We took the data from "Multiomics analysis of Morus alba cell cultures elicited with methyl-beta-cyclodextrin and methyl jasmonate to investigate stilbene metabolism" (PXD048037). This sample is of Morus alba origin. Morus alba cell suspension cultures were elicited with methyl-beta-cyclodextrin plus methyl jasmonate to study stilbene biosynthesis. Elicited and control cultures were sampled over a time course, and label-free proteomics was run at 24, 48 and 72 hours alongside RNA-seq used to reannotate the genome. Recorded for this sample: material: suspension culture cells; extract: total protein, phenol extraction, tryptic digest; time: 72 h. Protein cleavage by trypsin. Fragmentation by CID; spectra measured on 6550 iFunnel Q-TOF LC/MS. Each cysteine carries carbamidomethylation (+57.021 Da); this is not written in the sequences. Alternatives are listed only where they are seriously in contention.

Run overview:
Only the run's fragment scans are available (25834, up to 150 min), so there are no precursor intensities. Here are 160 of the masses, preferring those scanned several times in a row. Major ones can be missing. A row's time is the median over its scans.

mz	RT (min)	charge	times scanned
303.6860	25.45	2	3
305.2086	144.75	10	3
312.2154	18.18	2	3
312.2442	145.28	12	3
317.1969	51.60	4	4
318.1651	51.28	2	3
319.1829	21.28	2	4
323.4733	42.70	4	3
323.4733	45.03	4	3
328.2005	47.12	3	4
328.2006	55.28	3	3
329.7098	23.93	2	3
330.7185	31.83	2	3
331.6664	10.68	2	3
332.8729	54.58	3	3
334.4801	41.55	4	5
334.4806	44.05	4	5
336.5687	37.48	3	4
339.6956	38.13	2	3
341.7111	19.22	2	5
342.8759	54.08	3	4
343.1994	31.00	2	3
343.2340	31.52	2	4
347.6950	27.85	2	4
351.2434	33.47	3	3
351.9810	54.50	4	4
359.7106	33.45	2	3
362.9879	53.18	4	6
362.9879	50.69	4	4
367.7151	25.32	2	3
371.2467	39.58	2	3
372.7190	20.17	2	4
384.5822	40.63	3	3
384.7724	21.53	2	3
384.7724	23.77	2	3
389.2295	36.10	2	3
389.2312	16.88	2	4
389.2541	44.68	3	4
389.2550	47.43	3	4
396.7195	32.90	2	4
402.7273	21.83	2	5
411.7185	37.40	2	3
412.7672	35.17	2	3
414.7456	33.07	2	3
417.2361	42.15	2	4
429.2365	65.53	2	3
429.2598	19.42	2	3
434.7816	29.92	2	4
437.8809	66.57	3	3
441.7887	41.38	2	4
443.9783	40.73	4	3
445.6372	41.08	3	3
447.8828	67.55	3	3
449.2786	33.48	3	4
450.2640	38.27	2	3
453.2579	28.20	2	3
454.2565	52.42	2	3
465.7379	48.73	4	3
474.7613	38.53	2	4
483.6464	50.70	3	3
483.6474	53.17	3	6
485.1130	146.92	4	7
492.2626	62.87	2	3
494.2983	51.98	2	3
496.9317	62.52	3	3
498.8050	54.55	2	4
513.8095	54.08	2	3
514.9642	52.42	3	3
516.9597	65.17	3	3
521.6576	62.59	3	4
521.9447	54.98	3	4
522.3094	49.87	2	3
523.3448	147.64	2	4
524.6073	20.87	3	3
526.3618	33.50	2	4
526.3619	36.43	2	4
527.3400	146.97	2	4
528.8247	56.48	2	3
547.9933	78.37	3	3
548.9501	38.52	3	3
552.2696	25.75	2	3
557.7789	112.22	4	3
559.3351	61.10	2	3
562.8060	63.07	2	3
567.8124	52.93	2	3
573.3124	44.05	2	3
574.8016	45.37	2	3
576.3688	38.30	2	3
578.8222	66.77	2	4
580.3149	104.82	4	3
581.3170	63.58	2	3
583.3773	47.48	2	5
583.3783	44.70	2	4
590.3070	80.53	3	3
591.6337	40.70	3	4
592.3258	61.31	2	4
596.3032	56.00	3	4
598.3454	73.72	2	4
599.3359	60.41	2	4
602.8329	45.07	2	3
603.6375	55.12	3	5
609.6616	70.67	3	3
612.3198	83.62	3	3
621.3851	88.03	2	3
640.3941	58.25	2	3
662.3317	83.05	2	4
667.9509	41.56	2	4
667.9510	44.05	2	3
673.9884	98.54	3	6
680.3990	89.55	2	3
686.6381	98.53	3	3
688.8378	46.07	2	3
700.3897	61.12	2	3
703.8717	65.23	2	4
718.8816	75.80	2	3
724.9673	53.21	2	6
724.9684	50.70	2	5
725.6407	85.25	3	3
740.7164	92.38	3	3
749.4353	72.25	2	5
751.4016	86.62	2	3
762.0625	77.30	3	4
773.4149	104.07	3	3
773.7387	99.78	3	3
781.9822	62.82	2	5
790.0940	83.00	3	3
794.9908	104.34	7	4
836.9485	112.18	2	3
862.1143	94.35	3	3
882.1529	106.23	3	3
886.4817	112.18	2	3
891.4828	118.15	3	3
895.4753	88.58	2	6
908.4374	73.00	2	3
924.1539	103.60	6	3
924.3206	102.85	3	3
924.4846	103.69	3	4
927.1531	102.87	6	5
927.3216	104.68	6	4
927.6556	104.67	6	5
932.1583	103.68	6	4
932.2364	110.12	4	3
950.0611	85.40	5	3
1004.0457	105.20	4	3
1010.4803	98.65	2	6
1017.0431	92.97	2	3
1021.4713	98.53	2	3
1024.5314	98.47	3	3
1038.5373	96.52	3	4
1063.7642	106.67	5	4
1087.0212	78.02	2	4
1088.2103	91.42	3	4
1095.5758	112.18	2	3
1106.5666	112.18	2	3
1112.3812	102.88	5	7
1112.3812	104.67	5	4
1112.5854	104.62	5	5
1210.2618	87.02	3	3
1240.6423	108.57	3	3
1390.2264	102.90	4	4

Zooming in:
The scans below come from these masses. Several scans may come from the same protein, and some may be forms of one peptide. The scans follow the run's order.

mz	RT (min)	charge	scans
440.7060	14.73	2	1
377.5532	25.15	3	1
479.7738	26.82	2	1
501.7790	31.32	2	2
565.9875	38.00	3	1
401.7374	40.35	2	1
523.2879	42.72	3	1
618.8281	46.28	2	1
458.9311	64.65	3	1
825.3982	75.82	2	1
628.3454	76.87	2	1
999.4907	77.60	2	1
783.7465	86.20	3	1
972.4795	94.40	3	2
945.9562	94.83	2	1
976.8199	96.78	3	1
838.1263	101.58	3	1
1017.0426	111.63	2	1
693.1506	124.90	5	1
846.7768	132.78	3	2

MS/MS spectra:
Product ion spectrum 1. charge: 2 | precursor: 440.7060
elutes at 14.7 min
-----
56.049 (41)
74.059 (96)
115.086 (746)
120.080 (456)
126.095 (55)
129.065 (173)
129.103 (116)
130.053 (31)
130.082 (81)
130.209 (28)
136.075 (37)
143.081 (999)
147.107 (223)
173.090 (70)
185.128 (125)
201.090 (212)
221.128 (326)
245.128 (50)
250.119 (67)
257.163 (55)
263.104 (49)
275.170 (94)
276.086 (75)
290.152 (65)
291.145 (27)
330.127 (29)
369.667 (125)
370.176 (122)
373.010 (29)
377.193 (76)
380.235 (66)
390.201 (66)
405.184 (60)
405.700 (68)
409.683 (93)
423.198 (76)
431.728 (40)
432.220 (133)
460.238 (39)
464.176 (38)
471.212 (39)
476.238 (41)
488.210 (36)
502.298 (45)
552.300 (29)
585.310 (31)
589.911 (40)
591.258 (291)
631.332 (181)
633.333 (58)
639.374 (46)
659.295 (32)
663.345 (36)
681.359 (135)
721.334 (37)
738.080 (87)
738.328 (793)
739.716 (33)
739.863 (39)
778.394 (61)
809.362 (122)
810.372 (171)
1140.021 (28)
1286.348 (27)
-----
Fragment ions:
476.238 → y4
591.258 → y5 +D
738.328 → y6 +F
369.667 → y6(2+)
809.362 → y7 +A
143.081 → b2 +AA
290.152 → b3 +F
405.184 → b4 +D
129.103 → y1-H2O
115.086 → a2
263.104 → int(FD)
330.127 → int(EAE)
120.080 → imm F
Interpretation: AAFDEAEK
Match probability: 95%

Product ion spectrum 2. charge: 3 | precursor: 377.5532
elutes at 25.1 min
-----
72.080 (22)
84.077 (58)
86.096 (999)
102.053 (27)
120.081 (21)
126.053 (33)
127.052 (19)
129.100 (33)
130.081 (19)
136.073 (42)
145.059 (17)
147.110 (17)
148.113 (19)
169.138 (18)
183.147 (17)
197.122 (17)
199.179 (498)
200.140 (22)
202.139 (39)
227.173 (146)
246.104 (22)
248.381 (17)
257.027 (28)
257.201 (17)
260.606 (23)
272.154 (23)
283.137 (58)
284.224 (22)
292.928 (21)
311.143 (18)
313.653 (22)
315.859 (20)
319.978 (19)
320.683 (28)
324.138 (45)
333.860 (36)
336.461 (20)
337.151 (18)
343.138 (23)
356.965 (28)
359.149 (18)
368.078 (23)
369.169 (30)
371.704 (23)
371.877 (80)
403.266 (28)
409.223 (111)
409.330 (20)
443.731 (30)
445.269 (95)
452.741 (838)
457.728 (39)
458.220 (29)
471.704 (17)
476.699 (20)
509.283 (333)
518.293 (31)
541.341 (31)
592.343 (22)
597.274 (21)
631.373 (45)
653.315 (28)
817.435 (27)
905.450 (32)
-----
Fragment ions:
147.110 → y1 +K
403.266 → y3 +QK
202.139 → y3(2+)
518.293 → y4 +D
631.373 → y5 +L
817.435 → y7 +GE
409.223 → y7(2+)
452.741 → y8(2+) +S
509.283 → y9(2+) +I
227.173 → b2 +LI
371.704 → y6-H2O(2+)
443.731 → y8-H2O(2+)
199.179 → a2
371.877 → precursor-NH3(3+)
145.059 → int(SG)
86.096 → imm L/I
102.053 → imm E
Interpretation: LISGELDQKK
Match probability: 99%

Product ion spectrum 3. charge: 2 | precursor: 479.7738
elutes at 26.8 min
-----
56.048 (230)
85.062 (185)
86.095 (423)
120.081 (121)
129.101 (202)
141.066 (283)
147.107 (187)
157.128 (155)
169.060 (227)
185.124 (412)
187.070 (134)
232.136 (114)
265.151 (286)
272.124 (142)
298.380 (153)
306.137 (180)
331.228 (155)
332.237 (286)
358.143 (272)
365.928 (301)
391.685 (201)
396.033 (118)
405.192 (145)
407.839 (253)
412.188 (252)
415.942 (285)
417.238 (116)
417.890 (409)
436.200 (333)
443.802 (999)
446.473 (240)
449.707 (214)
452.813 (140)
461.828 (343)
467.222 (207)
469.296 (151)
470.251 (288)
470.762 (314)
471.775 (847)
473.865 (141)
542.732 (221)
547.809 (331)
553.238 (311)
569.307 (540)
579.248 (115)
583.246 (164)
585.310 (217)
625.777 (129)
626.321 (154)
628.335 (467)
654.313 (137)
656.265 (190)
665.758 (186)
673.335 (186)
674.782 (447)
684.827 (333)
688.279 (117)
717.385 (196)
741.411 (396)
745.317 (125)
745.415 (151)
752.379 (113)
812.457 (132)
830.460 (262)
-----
Fragment ions: -
Interpretation: unknown

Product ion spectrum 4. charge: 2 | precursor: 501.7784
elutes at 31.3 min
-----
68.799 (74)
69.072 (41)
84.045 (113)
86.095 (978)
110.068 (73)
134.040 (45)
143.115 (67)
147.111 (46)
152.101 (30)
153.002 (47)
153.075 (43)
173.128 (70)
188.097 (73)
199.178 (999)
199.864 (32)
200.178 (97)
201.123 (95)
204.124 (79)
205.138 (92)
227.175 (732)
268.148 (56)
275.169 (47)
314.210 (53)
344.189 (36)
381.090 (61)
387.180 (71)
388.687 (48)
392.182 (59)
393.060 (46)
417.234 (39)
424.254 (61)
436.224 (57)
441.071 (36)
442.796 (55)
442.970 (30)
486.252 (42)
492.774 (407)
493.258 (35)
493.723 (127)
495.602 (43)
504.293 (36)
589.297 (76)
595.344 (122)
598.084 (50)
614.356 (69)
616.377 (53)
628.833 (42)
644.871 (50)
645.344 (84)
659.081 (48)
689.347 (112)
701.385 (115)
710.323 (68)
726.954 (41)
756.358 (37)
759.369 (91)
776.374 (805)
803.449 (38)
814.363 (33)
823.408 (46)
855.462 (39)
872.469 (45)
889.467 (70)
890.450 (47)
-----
Against scan 2, this peptide measures about 128.10 Da lighter. Recurring here: that scan's b2 and y1. Shifted by that mass, divided by the ion's charge: scan 2's y3 to 275.169 (y2 here), y7 to 689.347 (y6 here), y8(2+) to 388.687 (y7(2+) here).
Fragment ions:
147.111 → y1 +K
275.169 → y2 +Q
689.347 → y6
776.374 → y7 +S
388.687 → y7(2+)
889.467 → y8 +I
227.175 → b2 +LI
314.210 → b3 +S
486.252 → y4-NH3
436.224 → y8-H2O(2+)
595.344 → b6-H2O
199.178 → a2
492.774 → precursor-H2O(2+)
493.258 → precursor-NH3(2+)
173.128 → int(IS-CO)
201.123 → int(IS)
84.045 → imm E-H2O
86.095 → imm L/I
Interpretation: LISGELDQK
Match probability: 90%

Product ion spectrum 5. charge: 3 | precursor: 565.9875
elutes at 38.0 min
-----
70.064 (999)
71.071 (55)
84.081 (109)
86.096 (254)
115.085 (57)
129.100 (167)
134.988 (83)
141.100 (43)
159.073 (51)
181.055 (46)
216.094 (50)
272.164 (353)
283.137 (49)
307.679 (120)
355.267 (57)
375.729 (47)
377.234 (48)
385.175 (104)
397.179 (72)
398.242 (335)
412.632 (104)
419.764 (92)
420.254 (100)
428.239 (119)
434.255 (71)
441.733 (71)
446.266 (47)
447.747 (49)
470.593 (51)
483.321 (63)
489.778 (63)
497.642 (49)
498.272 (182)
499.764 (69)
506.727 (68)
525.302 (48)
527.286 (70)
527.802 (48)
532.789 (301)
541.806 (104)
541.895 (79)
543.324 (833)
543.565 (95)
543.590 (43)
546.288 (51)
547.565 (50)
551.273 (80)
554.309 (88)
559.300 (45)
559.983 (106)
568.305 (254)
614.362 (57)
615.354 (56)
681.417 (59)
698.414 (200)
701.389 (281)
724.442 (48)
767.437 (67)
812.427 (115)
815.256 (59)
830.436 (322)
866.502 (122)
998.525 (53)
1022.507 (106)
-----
Fragment ions:
446.266 → y4
543.324 → y5 +P
272.164 → y5(2+)
614.362 → y6 +A
307.679 → y6(2+)
701.389 → y7 +S
830.436 → y8 +E
998.525 → y10 +PA
499.764 → y10(2+)
355.267 → b3 +KII
483.321 → b5 +GA
698.414 → b7 +TN
398.242 → b8(2+) +P
866.502 → b9 +A
498.272 → b10(2+) +E
541.806 → b11(2+) +S
525.302 → y5-H2O
812.427 → y8-H2O
532.789 → b11-H2O(2+)
568.305 → b12-H2O(2+)
559.983 → precursor-H2O(3+)
216.094 → int(TN)
283.137 → int(NPA)
70.064 → imm P
84.081 → imm K-NH3
86.096 → imm L/I
Interpretation: KIIGATNPAESAPGTIR
Match probability: 99%

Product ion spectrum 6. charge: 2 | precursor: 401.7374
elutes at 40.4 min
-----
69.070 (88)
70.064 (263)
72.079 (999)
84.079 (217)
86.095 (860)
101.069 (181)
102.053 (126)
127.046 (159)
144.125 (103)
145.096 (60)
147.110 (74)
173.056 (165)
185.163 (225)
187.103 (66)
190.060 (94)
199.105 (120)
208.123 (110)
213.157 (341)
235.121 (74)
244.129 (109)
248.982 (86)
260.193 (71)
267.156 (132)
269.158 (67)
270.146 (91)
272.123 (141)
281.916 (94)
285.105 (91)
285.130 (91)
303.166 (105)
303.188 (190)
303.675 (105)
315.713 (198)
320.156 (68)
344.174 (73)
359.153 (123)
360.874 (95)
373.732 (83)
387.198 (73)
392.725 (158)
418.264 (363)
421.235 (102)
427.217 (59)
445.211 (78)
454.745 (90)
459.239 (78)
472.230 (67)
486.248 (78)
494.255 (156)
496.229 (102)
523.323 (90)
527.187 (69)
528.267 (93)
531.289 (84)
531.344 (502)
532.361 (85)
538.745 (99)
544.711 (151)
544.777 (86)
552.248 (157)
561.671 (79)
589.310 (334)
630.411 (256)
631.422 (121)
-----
Fragment ions:
147.110 → y1 +K
260.193 → y2 +I
418.264 → y4 +SA
531.344 → y5 +L
630.411 → y6 +V
315.713 → y6(2+)
173.056 → b2 +GD
272.123 → b3 +V
472.230 → b5 +LS
244.129 → a3
392.725 → precursor-H2O(2+)
72.079 → imm V
84.079 → imm K-NH3
86.095 → imm L/I
Interpretation: GDVLSAIK
Match probability: 95%

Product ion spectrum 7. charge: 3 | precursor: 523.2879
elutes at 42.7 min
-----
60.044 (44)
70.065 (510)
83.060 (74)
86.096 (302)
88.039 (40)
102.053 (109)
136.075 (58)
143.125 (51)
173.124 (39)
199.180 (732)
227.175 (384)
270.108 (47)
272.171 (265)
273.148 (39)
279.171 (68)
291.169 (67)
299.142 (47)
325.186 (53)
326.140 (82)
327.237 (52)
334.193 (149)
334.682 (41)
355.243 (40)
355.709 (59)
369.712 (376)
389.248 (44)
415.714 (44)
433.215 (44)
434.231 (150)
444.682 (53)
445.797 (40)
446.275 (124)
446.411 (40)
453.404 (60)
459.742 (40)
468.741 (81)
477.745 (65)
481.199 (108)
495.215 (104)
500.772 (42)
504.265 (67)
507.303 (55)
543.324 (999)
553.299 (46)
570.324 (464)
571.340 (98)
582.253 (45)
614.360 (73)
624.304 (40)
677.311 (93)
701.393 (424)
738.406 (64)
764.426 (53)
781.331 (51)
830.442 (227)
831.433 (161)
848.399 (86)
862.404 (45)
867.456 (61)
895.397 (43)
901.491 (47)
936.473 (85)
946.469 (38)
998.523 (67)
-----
Relative to scan 5, the neutral mass is about 128.10 Da lighter. Recurring here: scan 5's y4, y5, y5(2+), y6, y7, y8 and y10. Shifted by that mass: scan 5's b3 to 227.175 (b2 here), b7 to 570.324 (b6 here), b9 to 738.406 (b8 here).
Fragment ions:
389.248 → y3 +TIR
446.275 → y4 +G
543.324 → y5 +P
272.171 → y5(2+)
614.360 → y6 +A
701.393 → y7 +S
830.442 → y8 +E
415.714 → y8(2+)
901.491 → y9 +A
998.523 → y10 +P
227.175 → b2 +II
570.324 → b6
738.406 → b8 +PA
867.456 → b9 +E
553.299 → b6-NH3
936.473 → b10-H2O
199.180 → a2
60.044 → imm S
70.065 → imm P
86.096 → imm L/I
102.053 → imm E
Interpretation: IIGATNPAESAPGTIR
Match probability: 99%

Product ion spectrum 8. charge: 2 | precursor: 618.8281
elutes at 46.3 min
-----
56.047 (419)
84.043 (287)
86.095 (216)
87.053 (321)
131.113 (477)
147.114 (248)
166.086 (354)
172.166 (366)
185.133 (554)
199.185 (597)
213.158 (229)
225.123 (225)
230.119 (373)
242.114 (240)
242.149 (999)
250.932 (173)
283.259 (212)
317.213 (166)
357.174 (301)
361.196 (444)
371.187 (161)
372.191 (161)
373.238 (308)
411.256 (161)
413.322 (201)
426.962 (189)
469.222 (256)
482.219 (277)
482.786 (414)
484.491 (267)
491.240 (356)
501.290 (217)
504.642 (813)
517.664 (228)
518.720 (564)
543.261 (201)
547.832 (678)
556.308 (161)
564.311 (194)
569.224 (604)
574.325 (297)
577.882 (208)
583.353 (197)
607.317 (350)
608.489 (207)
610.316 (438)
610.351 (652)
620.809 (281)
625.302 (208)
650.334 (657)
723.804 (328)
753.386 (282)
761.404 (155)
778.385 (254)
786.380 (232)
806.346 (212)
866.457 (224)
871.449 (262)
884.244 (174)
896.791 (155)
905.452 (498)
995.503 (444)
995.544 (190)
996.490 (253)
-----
Fragment ions:
147.114 → y1 +K
753.386 → y6
866.457 → y7 +L
995.503 → y8 +E
242.149 → b2 +LQ
371.187 → b3 +E
607.317 → y5-H2O
225.123 → b2-NH3
610.316 → precursor-NH3(2+)
84.043 → imm E-H2O
86.095 → imm L/I
Interpretation: LQELQIDYSK
Match probability: 90%

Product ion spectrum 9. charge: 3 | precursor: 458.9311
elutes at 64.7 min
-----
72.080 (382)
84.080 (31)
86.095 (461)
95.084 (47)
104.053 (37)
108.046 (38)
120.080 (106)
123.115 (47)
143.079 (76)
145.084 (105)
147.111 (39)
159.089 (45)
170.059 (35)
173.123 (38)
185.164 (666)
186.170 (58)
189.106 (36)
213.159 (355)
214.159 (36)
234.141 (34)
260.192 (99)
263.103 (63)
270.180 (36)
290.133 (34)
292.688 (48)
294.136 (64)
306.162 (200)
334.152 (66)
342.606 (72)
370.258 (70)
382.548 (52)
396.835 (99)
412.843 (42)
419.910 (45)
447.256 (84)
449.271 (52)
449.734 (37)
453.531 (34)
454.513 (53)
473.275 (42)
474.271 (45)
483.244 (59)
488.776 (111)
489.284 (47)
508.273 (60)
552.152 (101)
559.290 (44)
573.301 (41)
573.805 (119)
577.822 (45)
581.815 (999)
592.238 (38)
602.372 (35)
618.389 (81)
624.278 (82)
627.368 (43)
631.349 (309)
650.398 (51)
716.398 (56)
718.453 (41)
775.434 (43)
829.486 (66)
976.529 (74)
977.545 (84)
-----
Fragment ions:
147.111 → y1 +K
234.141 → y2 +S
473.275 → y5 +PAA
716.398 → y7 +DK
829.486 → y8 +L
976.529 → y9 +F
488.776 → y9(2+)
581.815 → y10(2+) +W
631.349 → y11(2+) +V
213.159 → b2 +LV
573.301 → y10-NH3(2+)
185.164 → a2
306.162 → int(WF-CO)
334.152 → int(WF)
72.080 → imm V
84.080 → imm K-NH3
86.095 → imm L/I
120.080 → imm F
159.089 → imm W
Interpretation: LVWFLDKPAASK
Match probability: 99%

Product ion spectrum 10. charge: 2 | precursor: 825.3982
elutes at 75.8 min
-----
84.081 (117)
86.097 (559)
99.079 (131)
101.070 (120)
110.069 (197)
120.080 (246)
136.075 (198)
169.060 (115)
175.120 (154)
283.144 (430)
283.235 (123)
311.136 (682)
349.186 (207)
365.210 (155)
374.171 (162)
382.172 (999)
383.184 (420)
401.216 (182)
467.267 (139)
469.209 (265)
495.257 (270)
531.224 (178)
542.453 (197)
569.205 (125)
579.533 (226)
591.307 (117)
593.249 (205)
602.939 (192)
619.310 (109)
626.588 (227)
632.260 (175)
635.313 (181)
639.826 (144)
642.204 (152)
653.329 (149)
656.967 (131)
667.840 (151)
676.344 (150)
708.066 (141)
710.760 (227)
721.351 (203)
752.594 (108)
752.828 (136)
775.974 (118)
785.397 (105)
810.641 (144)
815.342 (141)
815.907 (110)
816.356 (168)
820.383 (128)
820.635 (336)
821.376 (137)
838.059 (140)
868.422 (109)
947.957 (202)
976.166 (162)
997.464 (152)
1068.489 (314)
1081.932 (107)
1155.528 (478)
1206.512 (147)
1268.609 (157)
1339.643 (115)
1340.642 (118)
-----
Fragment ions:
721.351 → y6
868.422 → y7 +F
997.464 → y8 +E
1068.489 → y9 +A
1268.609 → y11 +IS
1339.643 → y12 +A
311.136 → b2 +FY
382.172 → b3 +A
495.257 → b4 +I
653.329 → b6 +SA
1155.528 → b10
635.313 → b6-H2O
283.144 → a2
374.171 → int(EFP)
84.081 → imm K-NH3
86.097 → imm L/I
120.080 → imm F
136.075 → imm Y
1340.642 → y12+i
Interpretation: FYAISAEFPEFSNK
Match probability: 99%

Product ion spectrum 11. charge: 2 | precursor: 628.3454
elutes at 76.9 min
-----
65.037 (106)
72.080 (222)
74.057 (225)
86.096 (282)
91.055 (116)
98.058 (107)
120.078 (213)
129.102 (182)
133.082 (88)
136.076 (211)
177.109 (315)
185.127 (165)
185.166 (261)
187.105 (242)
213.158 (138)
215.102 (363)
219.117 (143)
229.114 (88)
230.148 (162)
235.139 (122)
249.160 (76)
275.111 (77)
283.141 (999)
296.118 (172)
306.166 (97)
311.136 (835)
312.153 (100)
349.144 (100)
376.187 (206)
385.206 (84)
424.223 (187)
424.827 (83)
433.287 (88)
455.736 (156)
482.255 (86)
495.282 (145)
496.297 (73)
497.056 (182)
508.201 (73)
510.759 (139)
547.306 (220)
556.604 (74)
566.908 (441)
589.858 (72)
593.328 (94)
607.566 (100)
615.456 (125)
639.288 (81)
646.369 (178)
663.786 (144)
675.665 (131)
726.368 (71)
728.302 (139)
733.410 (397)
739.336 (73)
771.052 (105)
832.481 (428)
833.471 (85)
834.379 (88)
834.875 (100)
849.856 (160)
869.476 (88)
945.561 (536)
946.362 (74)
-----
Fragment ions:
547.306 → y5
646.369 → y6 +V
733.410 → y7 +S
832.481 → y8 +V
945.561 → y9 +I
311.136 → b2 +FY
424.223 → b3 +I
129.102 → y1-H2O
230.148 → y2-H2O
283.141 → a2
185.127 → int(LA)
185.166 → int(IV-CO)
213.158 → int(IV)
72.080 → imm V
86.096 → imm L/I
120.078 → imm F
136.076 → imm Y
Interpretation: FYIVSVLADTK
Match probability: 90%

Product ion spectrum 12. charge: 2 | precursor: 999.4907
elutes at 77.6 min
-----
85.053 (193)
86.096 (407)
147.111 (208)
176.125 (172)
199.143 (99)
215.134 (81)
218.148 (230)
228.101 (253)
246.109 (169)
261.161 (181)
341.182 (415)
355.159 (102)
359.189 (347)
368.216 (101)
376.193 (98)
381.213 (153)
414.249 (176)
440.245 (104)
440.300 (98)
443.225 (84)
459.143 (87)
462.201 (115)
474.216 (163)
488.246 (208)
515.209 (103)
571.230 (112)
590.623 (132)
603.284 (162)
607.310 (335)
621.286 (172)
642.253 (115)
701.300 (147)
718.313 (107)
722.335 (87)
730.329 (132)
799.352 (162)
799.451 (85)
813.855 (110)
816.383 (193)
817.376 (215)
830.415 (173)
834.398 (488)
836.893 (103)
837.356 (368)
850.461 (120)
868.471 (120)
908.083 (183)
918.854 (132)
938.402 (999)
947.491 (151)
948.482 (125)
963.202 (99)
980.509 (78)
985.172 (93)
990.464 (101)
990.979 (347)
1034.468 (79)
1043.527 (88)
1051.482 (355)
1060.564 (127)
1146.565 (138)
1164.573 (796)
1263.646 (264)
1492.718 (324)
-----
Fragment ions:
147.111 → y1 +K
218.148 → y2 +A
381.213 → y3 +Y
607.310 → y5 +PE
722.335 → y6 +D
837.356 → y7 +D
938.402 → y8 +T
1051.482 → y9 +I
1164.573 → y10 +L
1263.646 → y11 +V
1492.718 → y13 +DN
246.109 → b3 +SGT
359.189 → b4 +L
621.286 → b6 +FD
834.398 → b8 +NV
947.491 → b9 +L
1060.564 → b10 +I
1034.468 → y9-NH3
1146.565 → y10-H2O
228.101 → b3-H2O
341.182 → b4-H2O
488.246 → b5-H2O
603.284 → b6-H2O
718.313 → b7-NH3
816.383 → b8-H2O
817.376 → b8-NH3
1043.527 → b10-NH3
990.979 → precursor-NH3(2+)
261.161 → int(LF)
86.096 → imm L/I
Interpretation: SGTLFDNVLITDDPEYAK
Match probability: 99%

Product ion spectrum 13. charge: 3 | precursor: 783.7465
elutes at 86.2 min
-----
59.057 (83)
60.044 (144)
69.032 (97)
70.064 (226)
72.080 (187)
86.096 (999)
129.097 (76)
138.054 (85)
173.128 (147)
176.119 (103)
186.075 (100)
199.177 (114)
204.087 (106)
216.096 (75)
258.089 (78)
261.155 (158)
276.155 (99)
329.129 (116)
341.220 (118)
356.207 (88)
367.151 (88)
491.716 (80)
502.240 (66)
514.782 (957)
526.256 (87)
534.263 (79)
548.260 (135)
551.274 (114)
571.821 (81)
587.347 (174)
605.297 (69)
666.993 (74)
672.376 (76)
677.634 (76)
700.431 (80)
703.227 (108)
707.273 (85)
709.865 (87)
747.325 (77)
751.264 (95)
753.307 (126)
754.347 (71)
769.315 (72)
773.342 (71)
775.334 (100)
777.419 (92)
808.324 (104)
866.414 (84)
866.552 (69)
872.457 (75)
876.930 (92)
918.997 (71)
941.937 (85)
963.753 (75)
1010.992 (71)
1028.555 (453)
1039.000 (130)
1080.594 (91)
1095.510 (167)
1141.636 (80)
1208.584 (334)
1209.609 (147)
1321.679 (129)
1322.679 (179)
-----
Fragment ions:
261.155 → y2 +NK
587.347 → y6
700.431 → y7 +L
1028.555 → y10 +PCA
514.782 → y10(2+)
1141.636 → y11 +I
1095.510 → b9
548.260 → b9(2+)
1208.584 → b10 +L
1321.679 → b11 +I
709.865 → b12(2+) +P
258.089 → int(PC)
329.129 → int(PCA)
70.064 → imm P
72.080 → imm V
86.096 → imm L/I
1322.679 → b11+i
Interpretation: ELLVHECDVLIPCALGGVLNK
Match probability: 90%

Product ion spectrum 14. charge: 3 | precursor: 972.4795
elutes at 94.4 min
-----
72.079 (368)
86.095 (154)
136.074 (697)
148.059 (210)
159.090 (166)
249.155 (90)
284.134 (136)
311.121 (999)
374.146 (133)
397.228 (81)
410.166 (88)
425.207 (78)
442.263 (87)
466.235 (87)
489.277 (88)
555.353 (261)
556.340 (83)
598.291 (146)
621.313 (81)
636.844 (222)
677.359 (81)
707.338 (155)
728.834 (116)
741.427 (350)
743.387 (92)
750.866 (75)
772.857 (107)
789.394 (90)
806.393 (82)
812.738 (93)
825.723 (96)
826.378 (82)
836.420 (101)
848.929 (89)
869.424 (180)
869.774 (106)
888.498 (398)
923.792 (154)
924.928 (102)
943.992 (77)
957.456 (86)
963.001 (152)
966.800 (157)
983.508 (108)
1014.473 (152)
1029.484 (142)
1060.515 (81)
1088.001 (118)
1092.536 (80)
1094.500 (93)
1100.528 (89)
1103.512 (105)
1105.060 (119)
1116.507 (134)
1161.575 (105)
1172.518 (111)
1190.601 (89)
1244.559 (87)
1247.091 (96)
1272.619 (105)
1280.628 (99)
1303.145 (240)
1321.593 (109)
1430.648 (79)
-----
Fragment ions:
148.059 → y1 +E
311.121 → y2 +Y
707.338 → y5 +PWI
1029.484 → y8 +NAH
1116.507 → y9 +S
1244.559 → y10 +Q
1430.648 → y11 +W
772.857 → y12(2+) +N
1014.473 → y17(2+)
1088.001 → y18(2+) +F
442.263 → b4
555.353 → b5 +L
741.427 → b6 +W
888.498 → b7 +F
636.844 → b11(2+)
743.387 → b13(2+) +VN
836.420 → b14(2+) +W
943.992 → b16(2+) +QS
1105.060 → b19(2+) +NAH
1303.145 → b22(2+) +PWI
826.378 → y6-H2O
1172.518 → y19-NH3(2+)
677.359 → b12-H2O(2+)
966.800 → precursor-NH3(3+)
72.079 → imm V
86.095 → imm L/I
136.074 → imm Y
159.090 → imm W
Interpretation: KEIALWFPEGTVNWQSNAHPWIYE
Match probability: 99%

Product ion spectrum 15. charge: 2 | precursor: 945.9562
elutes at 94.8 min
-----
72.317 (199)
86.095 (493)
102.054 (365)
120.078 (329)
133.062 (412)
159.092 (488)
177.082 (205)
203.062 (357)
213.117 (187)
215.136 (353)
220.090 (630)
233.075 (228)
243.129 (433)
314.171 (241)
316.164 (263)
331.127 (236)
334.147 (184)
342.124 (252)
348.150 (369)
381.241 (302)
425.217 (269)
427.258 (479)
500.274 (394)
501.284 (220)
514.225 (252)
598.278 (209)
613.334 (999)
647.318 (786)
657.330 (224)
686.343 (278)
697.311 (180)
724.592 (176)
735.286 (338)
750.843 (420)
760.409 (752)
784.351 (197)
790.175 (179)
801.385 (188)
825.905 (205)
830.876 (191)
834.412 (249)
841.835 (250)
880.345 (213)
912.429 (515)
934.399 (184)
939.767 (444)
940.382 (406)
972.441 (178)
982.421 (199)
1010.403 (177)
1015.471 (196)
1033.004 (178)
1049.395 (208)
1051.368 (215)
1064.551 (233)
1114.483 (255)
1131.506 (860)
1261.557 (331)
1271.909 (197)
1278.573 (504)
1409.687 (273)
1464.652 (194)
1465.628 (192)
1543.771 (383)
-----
Fragment ions:
133.062 → y1 +N
220.090 → y2 +S
348.150 → y3 +Q
1131.506 → y10
1278.573 → y11 +F
1464.652 → y12 +W
314.171 → b3 +EIA
427.258 → b4 +L
613.334 → b5 +W
760.409 → b6 +F
1543.771 → b13
203.062 → y2-NH3
331.127 → y3-NH3
1114.483 → y10-NH3
1261.557 → y11-NH3
102.054 → a1
215.136 → a2
86.095 → imm L/I
159.092 → imm W
Interpretation: EIALWFPEGTVNWQSN
Match probability: 85%
Other candidates: something unlisted, 15%

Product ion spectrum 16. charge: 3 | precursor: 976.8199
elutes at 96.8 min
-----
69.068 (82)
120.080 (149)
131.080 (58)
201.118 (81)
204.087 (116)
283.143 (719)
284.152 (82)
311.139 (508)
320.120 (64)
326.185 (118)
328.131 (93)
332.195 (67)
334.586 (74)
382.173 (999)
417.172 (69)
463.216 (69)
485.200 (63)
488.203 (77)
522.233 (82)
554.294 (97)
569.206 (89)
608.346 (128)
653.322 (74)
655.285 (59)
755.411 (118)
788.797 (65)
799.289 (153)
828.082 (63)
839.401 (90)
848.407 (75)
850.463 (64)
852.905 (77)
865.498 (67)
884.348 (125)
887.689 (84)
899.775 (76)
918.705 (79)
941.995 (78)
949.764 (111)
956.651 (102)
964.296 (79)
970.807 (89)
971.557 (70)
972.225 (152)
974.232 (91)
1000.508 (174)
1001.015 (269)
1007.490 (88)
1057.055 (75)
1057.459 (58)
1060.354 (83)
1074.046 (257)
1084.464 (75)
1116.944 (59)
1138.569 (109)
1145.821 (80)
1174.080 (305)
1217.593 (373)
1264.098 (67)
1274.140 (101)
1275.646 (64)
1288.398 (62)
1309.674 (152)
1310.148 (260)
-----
Against scan 10, the neutral mass is about 1278.66 Da heavier. Recurring here: that scan's b2, b3 and b6.
Fragment ions:
608.346 → y5
755.411 → y6 +F
1000.508 → y17(2+)
1074.046 → y18(2+) +F
1138.569 → y19(2+) +E
1174.080 → y20(2+) +A
1217.593 → y21(2+) +S
1274.140 → y22(2+) +I
1309.674 → y23(2+) +A
311.139 → b2 +FY
382.173 → b3 +A
653.322 → b6 +ISA
283.143 → a2
970.807 → precursor-H2O(3+)
120.080 → imm F
1001.015 → y17(2+)+i
Interpretation: FYAISAEFPEFSNKDNTLVFQFSVK
Match probability: 90%

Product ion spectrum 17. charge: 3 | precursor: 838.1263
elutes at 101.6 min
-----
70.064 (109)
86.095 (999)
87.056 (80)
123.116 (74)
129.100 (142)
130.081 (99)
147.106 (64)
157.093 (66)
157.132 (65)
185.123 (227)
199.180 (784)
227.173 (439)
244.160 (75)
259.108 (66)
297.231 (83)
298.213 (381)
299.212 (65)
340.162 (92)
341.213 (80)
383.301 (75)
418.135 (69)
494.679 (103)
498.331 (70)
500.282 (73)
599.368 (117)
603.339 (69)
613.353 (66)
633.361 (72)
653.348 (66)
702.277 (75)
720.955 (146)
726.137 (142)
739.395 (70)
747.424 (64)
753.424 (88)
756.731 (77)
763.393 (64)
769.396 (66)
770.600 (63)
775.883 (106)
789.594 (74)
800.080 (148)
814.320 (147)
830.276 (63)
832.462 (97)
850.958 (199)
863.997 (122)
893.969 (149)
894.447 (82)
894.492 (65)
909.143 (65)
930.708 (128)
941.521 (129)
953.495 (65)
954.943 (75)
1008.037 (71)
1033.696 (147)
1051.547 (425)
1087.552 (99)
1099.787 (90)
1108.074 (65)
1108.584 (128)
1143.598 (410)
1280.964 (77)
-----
Fragment ions:
599.368 → y5
893.969 → y17(2+)
1008.037 → y19(2+) +DI
1051.547 → y20(2+) +S
1108.074 → y21(2+) +I
1143.598 → y22(2+) +A
227.173 → b2 +II
298.213 → b3 +A
498.331 → b5 +IS
613.353 → b6 +D
941.521 → b10
129.100 → y1-H2O
199.180 → a2
832.462 → precursor-NH3(3+)
70.064 → imm P
86.095 → imm L/I
87.056 → imm N
1108.584 → y21(2+)+i
Interpretation: IIAISDISGAINNPNGIDIPELLK, carrying a sodium ion in place of a proton (+21.982 Da) at an undetermined site
Match probability: 40%
Other candidates: something unlisted, 60%

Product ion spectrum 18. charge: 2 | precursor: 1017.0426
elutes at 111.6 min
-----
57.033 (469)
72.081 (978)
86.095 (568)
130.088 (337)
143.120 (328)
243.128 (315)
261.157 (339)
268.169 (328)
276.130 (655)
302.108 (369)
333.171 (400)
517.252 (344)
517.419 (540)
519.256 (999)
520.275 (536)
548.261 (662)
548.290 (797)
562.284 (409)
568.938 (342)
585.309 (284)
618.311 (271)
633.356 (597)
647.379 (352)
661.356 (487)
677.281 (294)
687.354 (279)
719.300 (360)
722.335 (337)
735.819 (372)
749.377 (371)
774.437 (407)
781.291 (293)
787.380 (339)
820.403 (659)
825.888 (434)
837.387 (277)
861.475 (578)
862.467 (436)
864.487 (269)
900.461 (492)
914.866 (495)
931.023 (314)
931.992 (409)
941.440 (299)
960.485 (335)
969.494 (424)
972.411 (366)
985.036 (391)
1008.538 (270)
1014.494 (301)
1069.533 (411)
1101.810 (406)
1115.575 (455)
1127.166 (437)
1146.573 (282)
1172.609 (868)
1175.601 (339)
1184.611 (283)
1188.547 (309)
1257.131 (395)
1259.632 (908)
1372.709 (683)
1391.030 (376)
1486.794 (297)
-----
Fragment ions:
333.171 → y3 +EGK
519.256 → y4 +W
749.377 → y6 +MV
820.403 → y7 +A
1115.575 → y10 +PVV
1172.609 → y11 +G
1259.632 → y12 +S
1372.709 → y13 +I
931.992 → y17(2+)
548.261 → b5
661.356 → b6 +I
774.437 → b7 +I
861.475 → b8 +S
130.088 → y1-NH3
143.120 → a2
520.275 → a5
633.356 → a6
1008.538 → precursor-NH3(2+)
72.081 → imm V
86.095 → imm L/I
Interpretation: GLVDYIISGPVVAMVWEGK
Match probability: 99%

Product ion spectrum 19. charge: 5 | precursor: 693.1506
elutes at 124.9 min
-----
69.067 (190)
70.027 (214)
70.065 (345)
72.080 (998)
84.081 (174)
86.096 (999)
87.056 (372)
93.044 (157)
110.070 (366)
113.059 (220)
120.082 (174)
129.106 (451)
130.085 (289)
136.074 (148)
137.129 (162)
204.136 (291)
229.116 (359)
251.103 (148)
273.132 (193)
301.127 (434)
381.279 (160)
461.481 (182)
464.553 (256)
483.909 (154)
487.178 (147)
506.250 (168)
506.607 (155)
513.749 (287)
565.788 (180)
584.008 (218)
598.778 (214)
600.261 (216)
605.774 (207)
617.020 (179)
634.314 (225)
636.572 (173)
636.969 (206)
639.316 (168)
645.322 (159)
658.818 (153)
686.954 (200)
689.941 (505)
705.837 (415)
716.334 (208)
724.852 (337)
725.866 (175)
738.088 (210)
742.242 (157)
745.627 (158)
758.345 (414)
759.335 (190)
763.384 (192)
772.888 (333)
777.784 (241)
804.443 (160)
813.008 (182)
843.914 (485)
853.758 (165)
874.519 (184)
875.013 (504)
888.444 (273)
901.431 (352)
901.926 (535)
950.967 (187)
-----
Fragment ions:
204.136 → y2 +GK
843.914 → y15(2+)
901.431 → y16(2+) +D
950.967 → y17(2+) +V
301.127 → b2 +HY
758.345 → b7
565.788 → b10(2+) +KPF
639.316 → b11(2+) +F
724.852 → b13(2+) +NG
888.444 → b16(2+) +LVD
130.085 → y1-NH3
716.334 → b13-NH3(2+)
772.888 → b14-NH3(2+)
273.132 → a2
229.116 → int(DL)
70.065 → imm P
72.080 → imm V
84.081 → imm K-NH3
86.096 → imm L/I
87.056 → imm N
110.070 → imm H
120.082 → imm F
136.074 → imm Y
901.926 → y16(2+)+i
Interpretation: HYADLSAKPFFNGLVDYIISGPVVAM[+15.9949]VWEGK with a sodium ion in place of a proton (+21.982 Da) (unlocalised)
Match probability: 40%
Other candidates: something unlisted, 60%

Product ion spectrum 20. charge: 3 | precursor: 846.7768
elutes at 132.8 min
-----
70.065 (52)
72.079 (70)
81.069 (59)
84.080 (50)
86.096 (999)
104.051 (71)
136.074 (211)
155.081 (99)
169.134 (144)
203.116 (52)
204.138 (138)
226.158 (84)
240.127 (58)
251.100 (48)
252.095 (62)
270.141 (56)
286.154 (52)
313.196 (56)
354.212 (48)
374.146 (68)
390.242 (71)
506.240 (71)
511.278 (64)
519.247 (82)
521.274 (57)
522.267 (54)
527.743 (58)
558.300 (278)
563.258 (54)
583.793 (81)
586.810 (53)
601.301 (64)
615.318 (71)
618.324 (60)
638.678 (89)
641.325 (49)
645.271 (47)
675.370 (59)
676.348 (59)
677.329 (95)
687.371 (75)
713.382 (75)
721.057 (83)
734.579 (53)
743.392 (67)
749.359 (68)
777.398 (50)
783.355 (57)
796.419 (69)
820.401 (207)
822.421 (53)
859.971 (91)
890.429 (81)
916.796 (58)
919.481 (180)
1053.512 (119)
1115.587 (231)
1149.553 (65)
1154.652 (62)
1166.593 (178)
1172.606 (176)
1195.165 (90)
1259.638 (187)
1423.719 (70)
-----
Relative to scan 18, this peptide measures about 505.24 Da heavier. The peaks in common include that scan's y4, y6, y7, y10, y11 and y12. Moved by the same mass: scan 18's b5 to 1053.512 (b9 here), b6 to 1166.593 (b10 here).
Fragment ions:
204.138 → y2 +GK
519.247 → y4 +WE
618.324 → y5 +V
749.359 → y6 +M
820.401 → y7 +A
919.481 → y8 +V
1115.587 → y10 +PV
558.300 → y10(2+)
1172.606 → y11 +G
586.810 → y11(2+)
1259.638 → y12 +S
506.240 → b4
563.258 → b5 +G
676.348 → b6 +L
890.429 → b8 +VD
1053.512 → b9 +Y
1166.593 → b10 +I
1423.719 → b13 +ISG
601.301 → y5-NH3
1149.553 → b10-NH3
155.081 → int(GP)
286.154 → int(VW)
390.242 → int(YII)
70.065 → imm P
72.079 → imm V
84.080 → imm K-NH3
86.096 → imm L/I
104.051 → imm M
136.074 → imm Y
Interpretation: PFFNGLVDYIISGPVVAMVWEGK
Match probability: 99%

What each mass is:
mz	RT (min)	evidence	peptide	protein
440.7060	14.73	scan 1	AAFDEAEK	Calreticulin (W9RAX3)
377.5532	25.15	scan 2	LISGELDQKK	Calreticulin (W9RAX3)
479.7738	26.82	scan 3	not assigned	-
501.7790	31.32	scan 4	LISGELDQK	Calreticulin (W9RAX3)
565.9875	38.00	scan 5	KIIGATNPAESAPGTIR	Nucleoside diphosphate kinase (W9SL33)
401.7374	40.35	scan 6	GDVLSAIK	Dihydrolipoamide acetyltransferase component of pyruvate dehydrogenase complex (W9SF29)
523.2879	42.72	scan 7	IIGATNPAESAPGTIR	Nucleoside diphosphate kinase (W9SL33)
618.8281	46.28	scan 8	LQELQIDYSK	YbaK/aminoacyl-tRNA synthetase-associated domain-containing protein (W9QVS0)
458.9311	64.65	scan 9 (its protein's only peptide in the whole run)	LVWFLDKPAASK	Probable 6-phosphogluconolactonase (W9QW99) (rests on one peptide)
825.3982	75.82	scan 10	FYAISAEFPEFSNK	Calreticulin (W9RAX3)
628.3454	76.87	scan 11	FYIVSVLADTK	YbaK/aminoacyl-tRNA synthetase-associated domain-containing protein (W9QVS0)
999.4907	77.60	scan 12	SGTLFDNVLITDDPEYAK	Calreticulin (W9RAX3)
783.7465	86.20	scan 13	ELLVHECDVLIPCALGGVLNK	Glutamate dehydrogenase (W9S9M7)
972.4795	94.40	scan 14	KEIALWFPEGTVNWQSNAHPWIYE	Nucleoside diphosphate kinase (W9SL33)
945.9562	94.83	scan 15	EIALWFPEGTVNWQSN	Nucleoside diphosphate kinase (W9SL33)
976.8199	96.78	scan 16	FYAISAEFPEFSNKDNTLVFQFSVK	Calreticulin (W9RAX3)
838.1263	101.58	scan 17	IIAISDISGAINNPNGIDIPELLK plus a sodium ion in place of a proton (+21.982 Da), site not determined (only a guess)	Glutamate dehydrogenase (W9S9M7), if the peptide is right
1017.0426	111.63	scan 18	GLVDYIISGPVVAMVWEGK	Nucleoside diphosphate kinase (W9SL33)
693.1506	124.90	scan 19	HYADLSAKPFFNGLVDYIISGPVVAM[+15.9949]VWEGK and a sodium ion in place of a proton (+21.982 Da), position not fixed by the fragments (only a guess)	Nucleoside diphosphate kinase (W9SL33), if the peptide is right
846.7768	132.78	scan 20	PFFNGLVDYIISGPVVAMVWEGK	Nucleoside diphosphate kinase (W9SL33)

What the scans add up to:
- Scans 1, 2, 4, 10, 12 and 16: 6 peptides of Calreticulin (L484_004111, W9RAX3, Morus notabilis). These scans cover residues 80-104, 118-127, 336-353 and 369-376 of its 438 residues.
- Scans 5, 7, 14, 15, 18 and 20: 6 peptides of Nucleoside diphosphate kinase (L484_001634, W9SL33, Morus notabilis). These scans cover residues 56-78, 86-102 and 125-148 of its 148 residues. Scan 19 may belong here too.
- Scans 8 and 11: 2 peptides of YbaK/aminoacyl-tRNA synthetase-associated domain-containing protein (L484_020173, W9QVS0, Morus notabilis). These scans cover residues 73-82 and 118-128 of its 395 residues.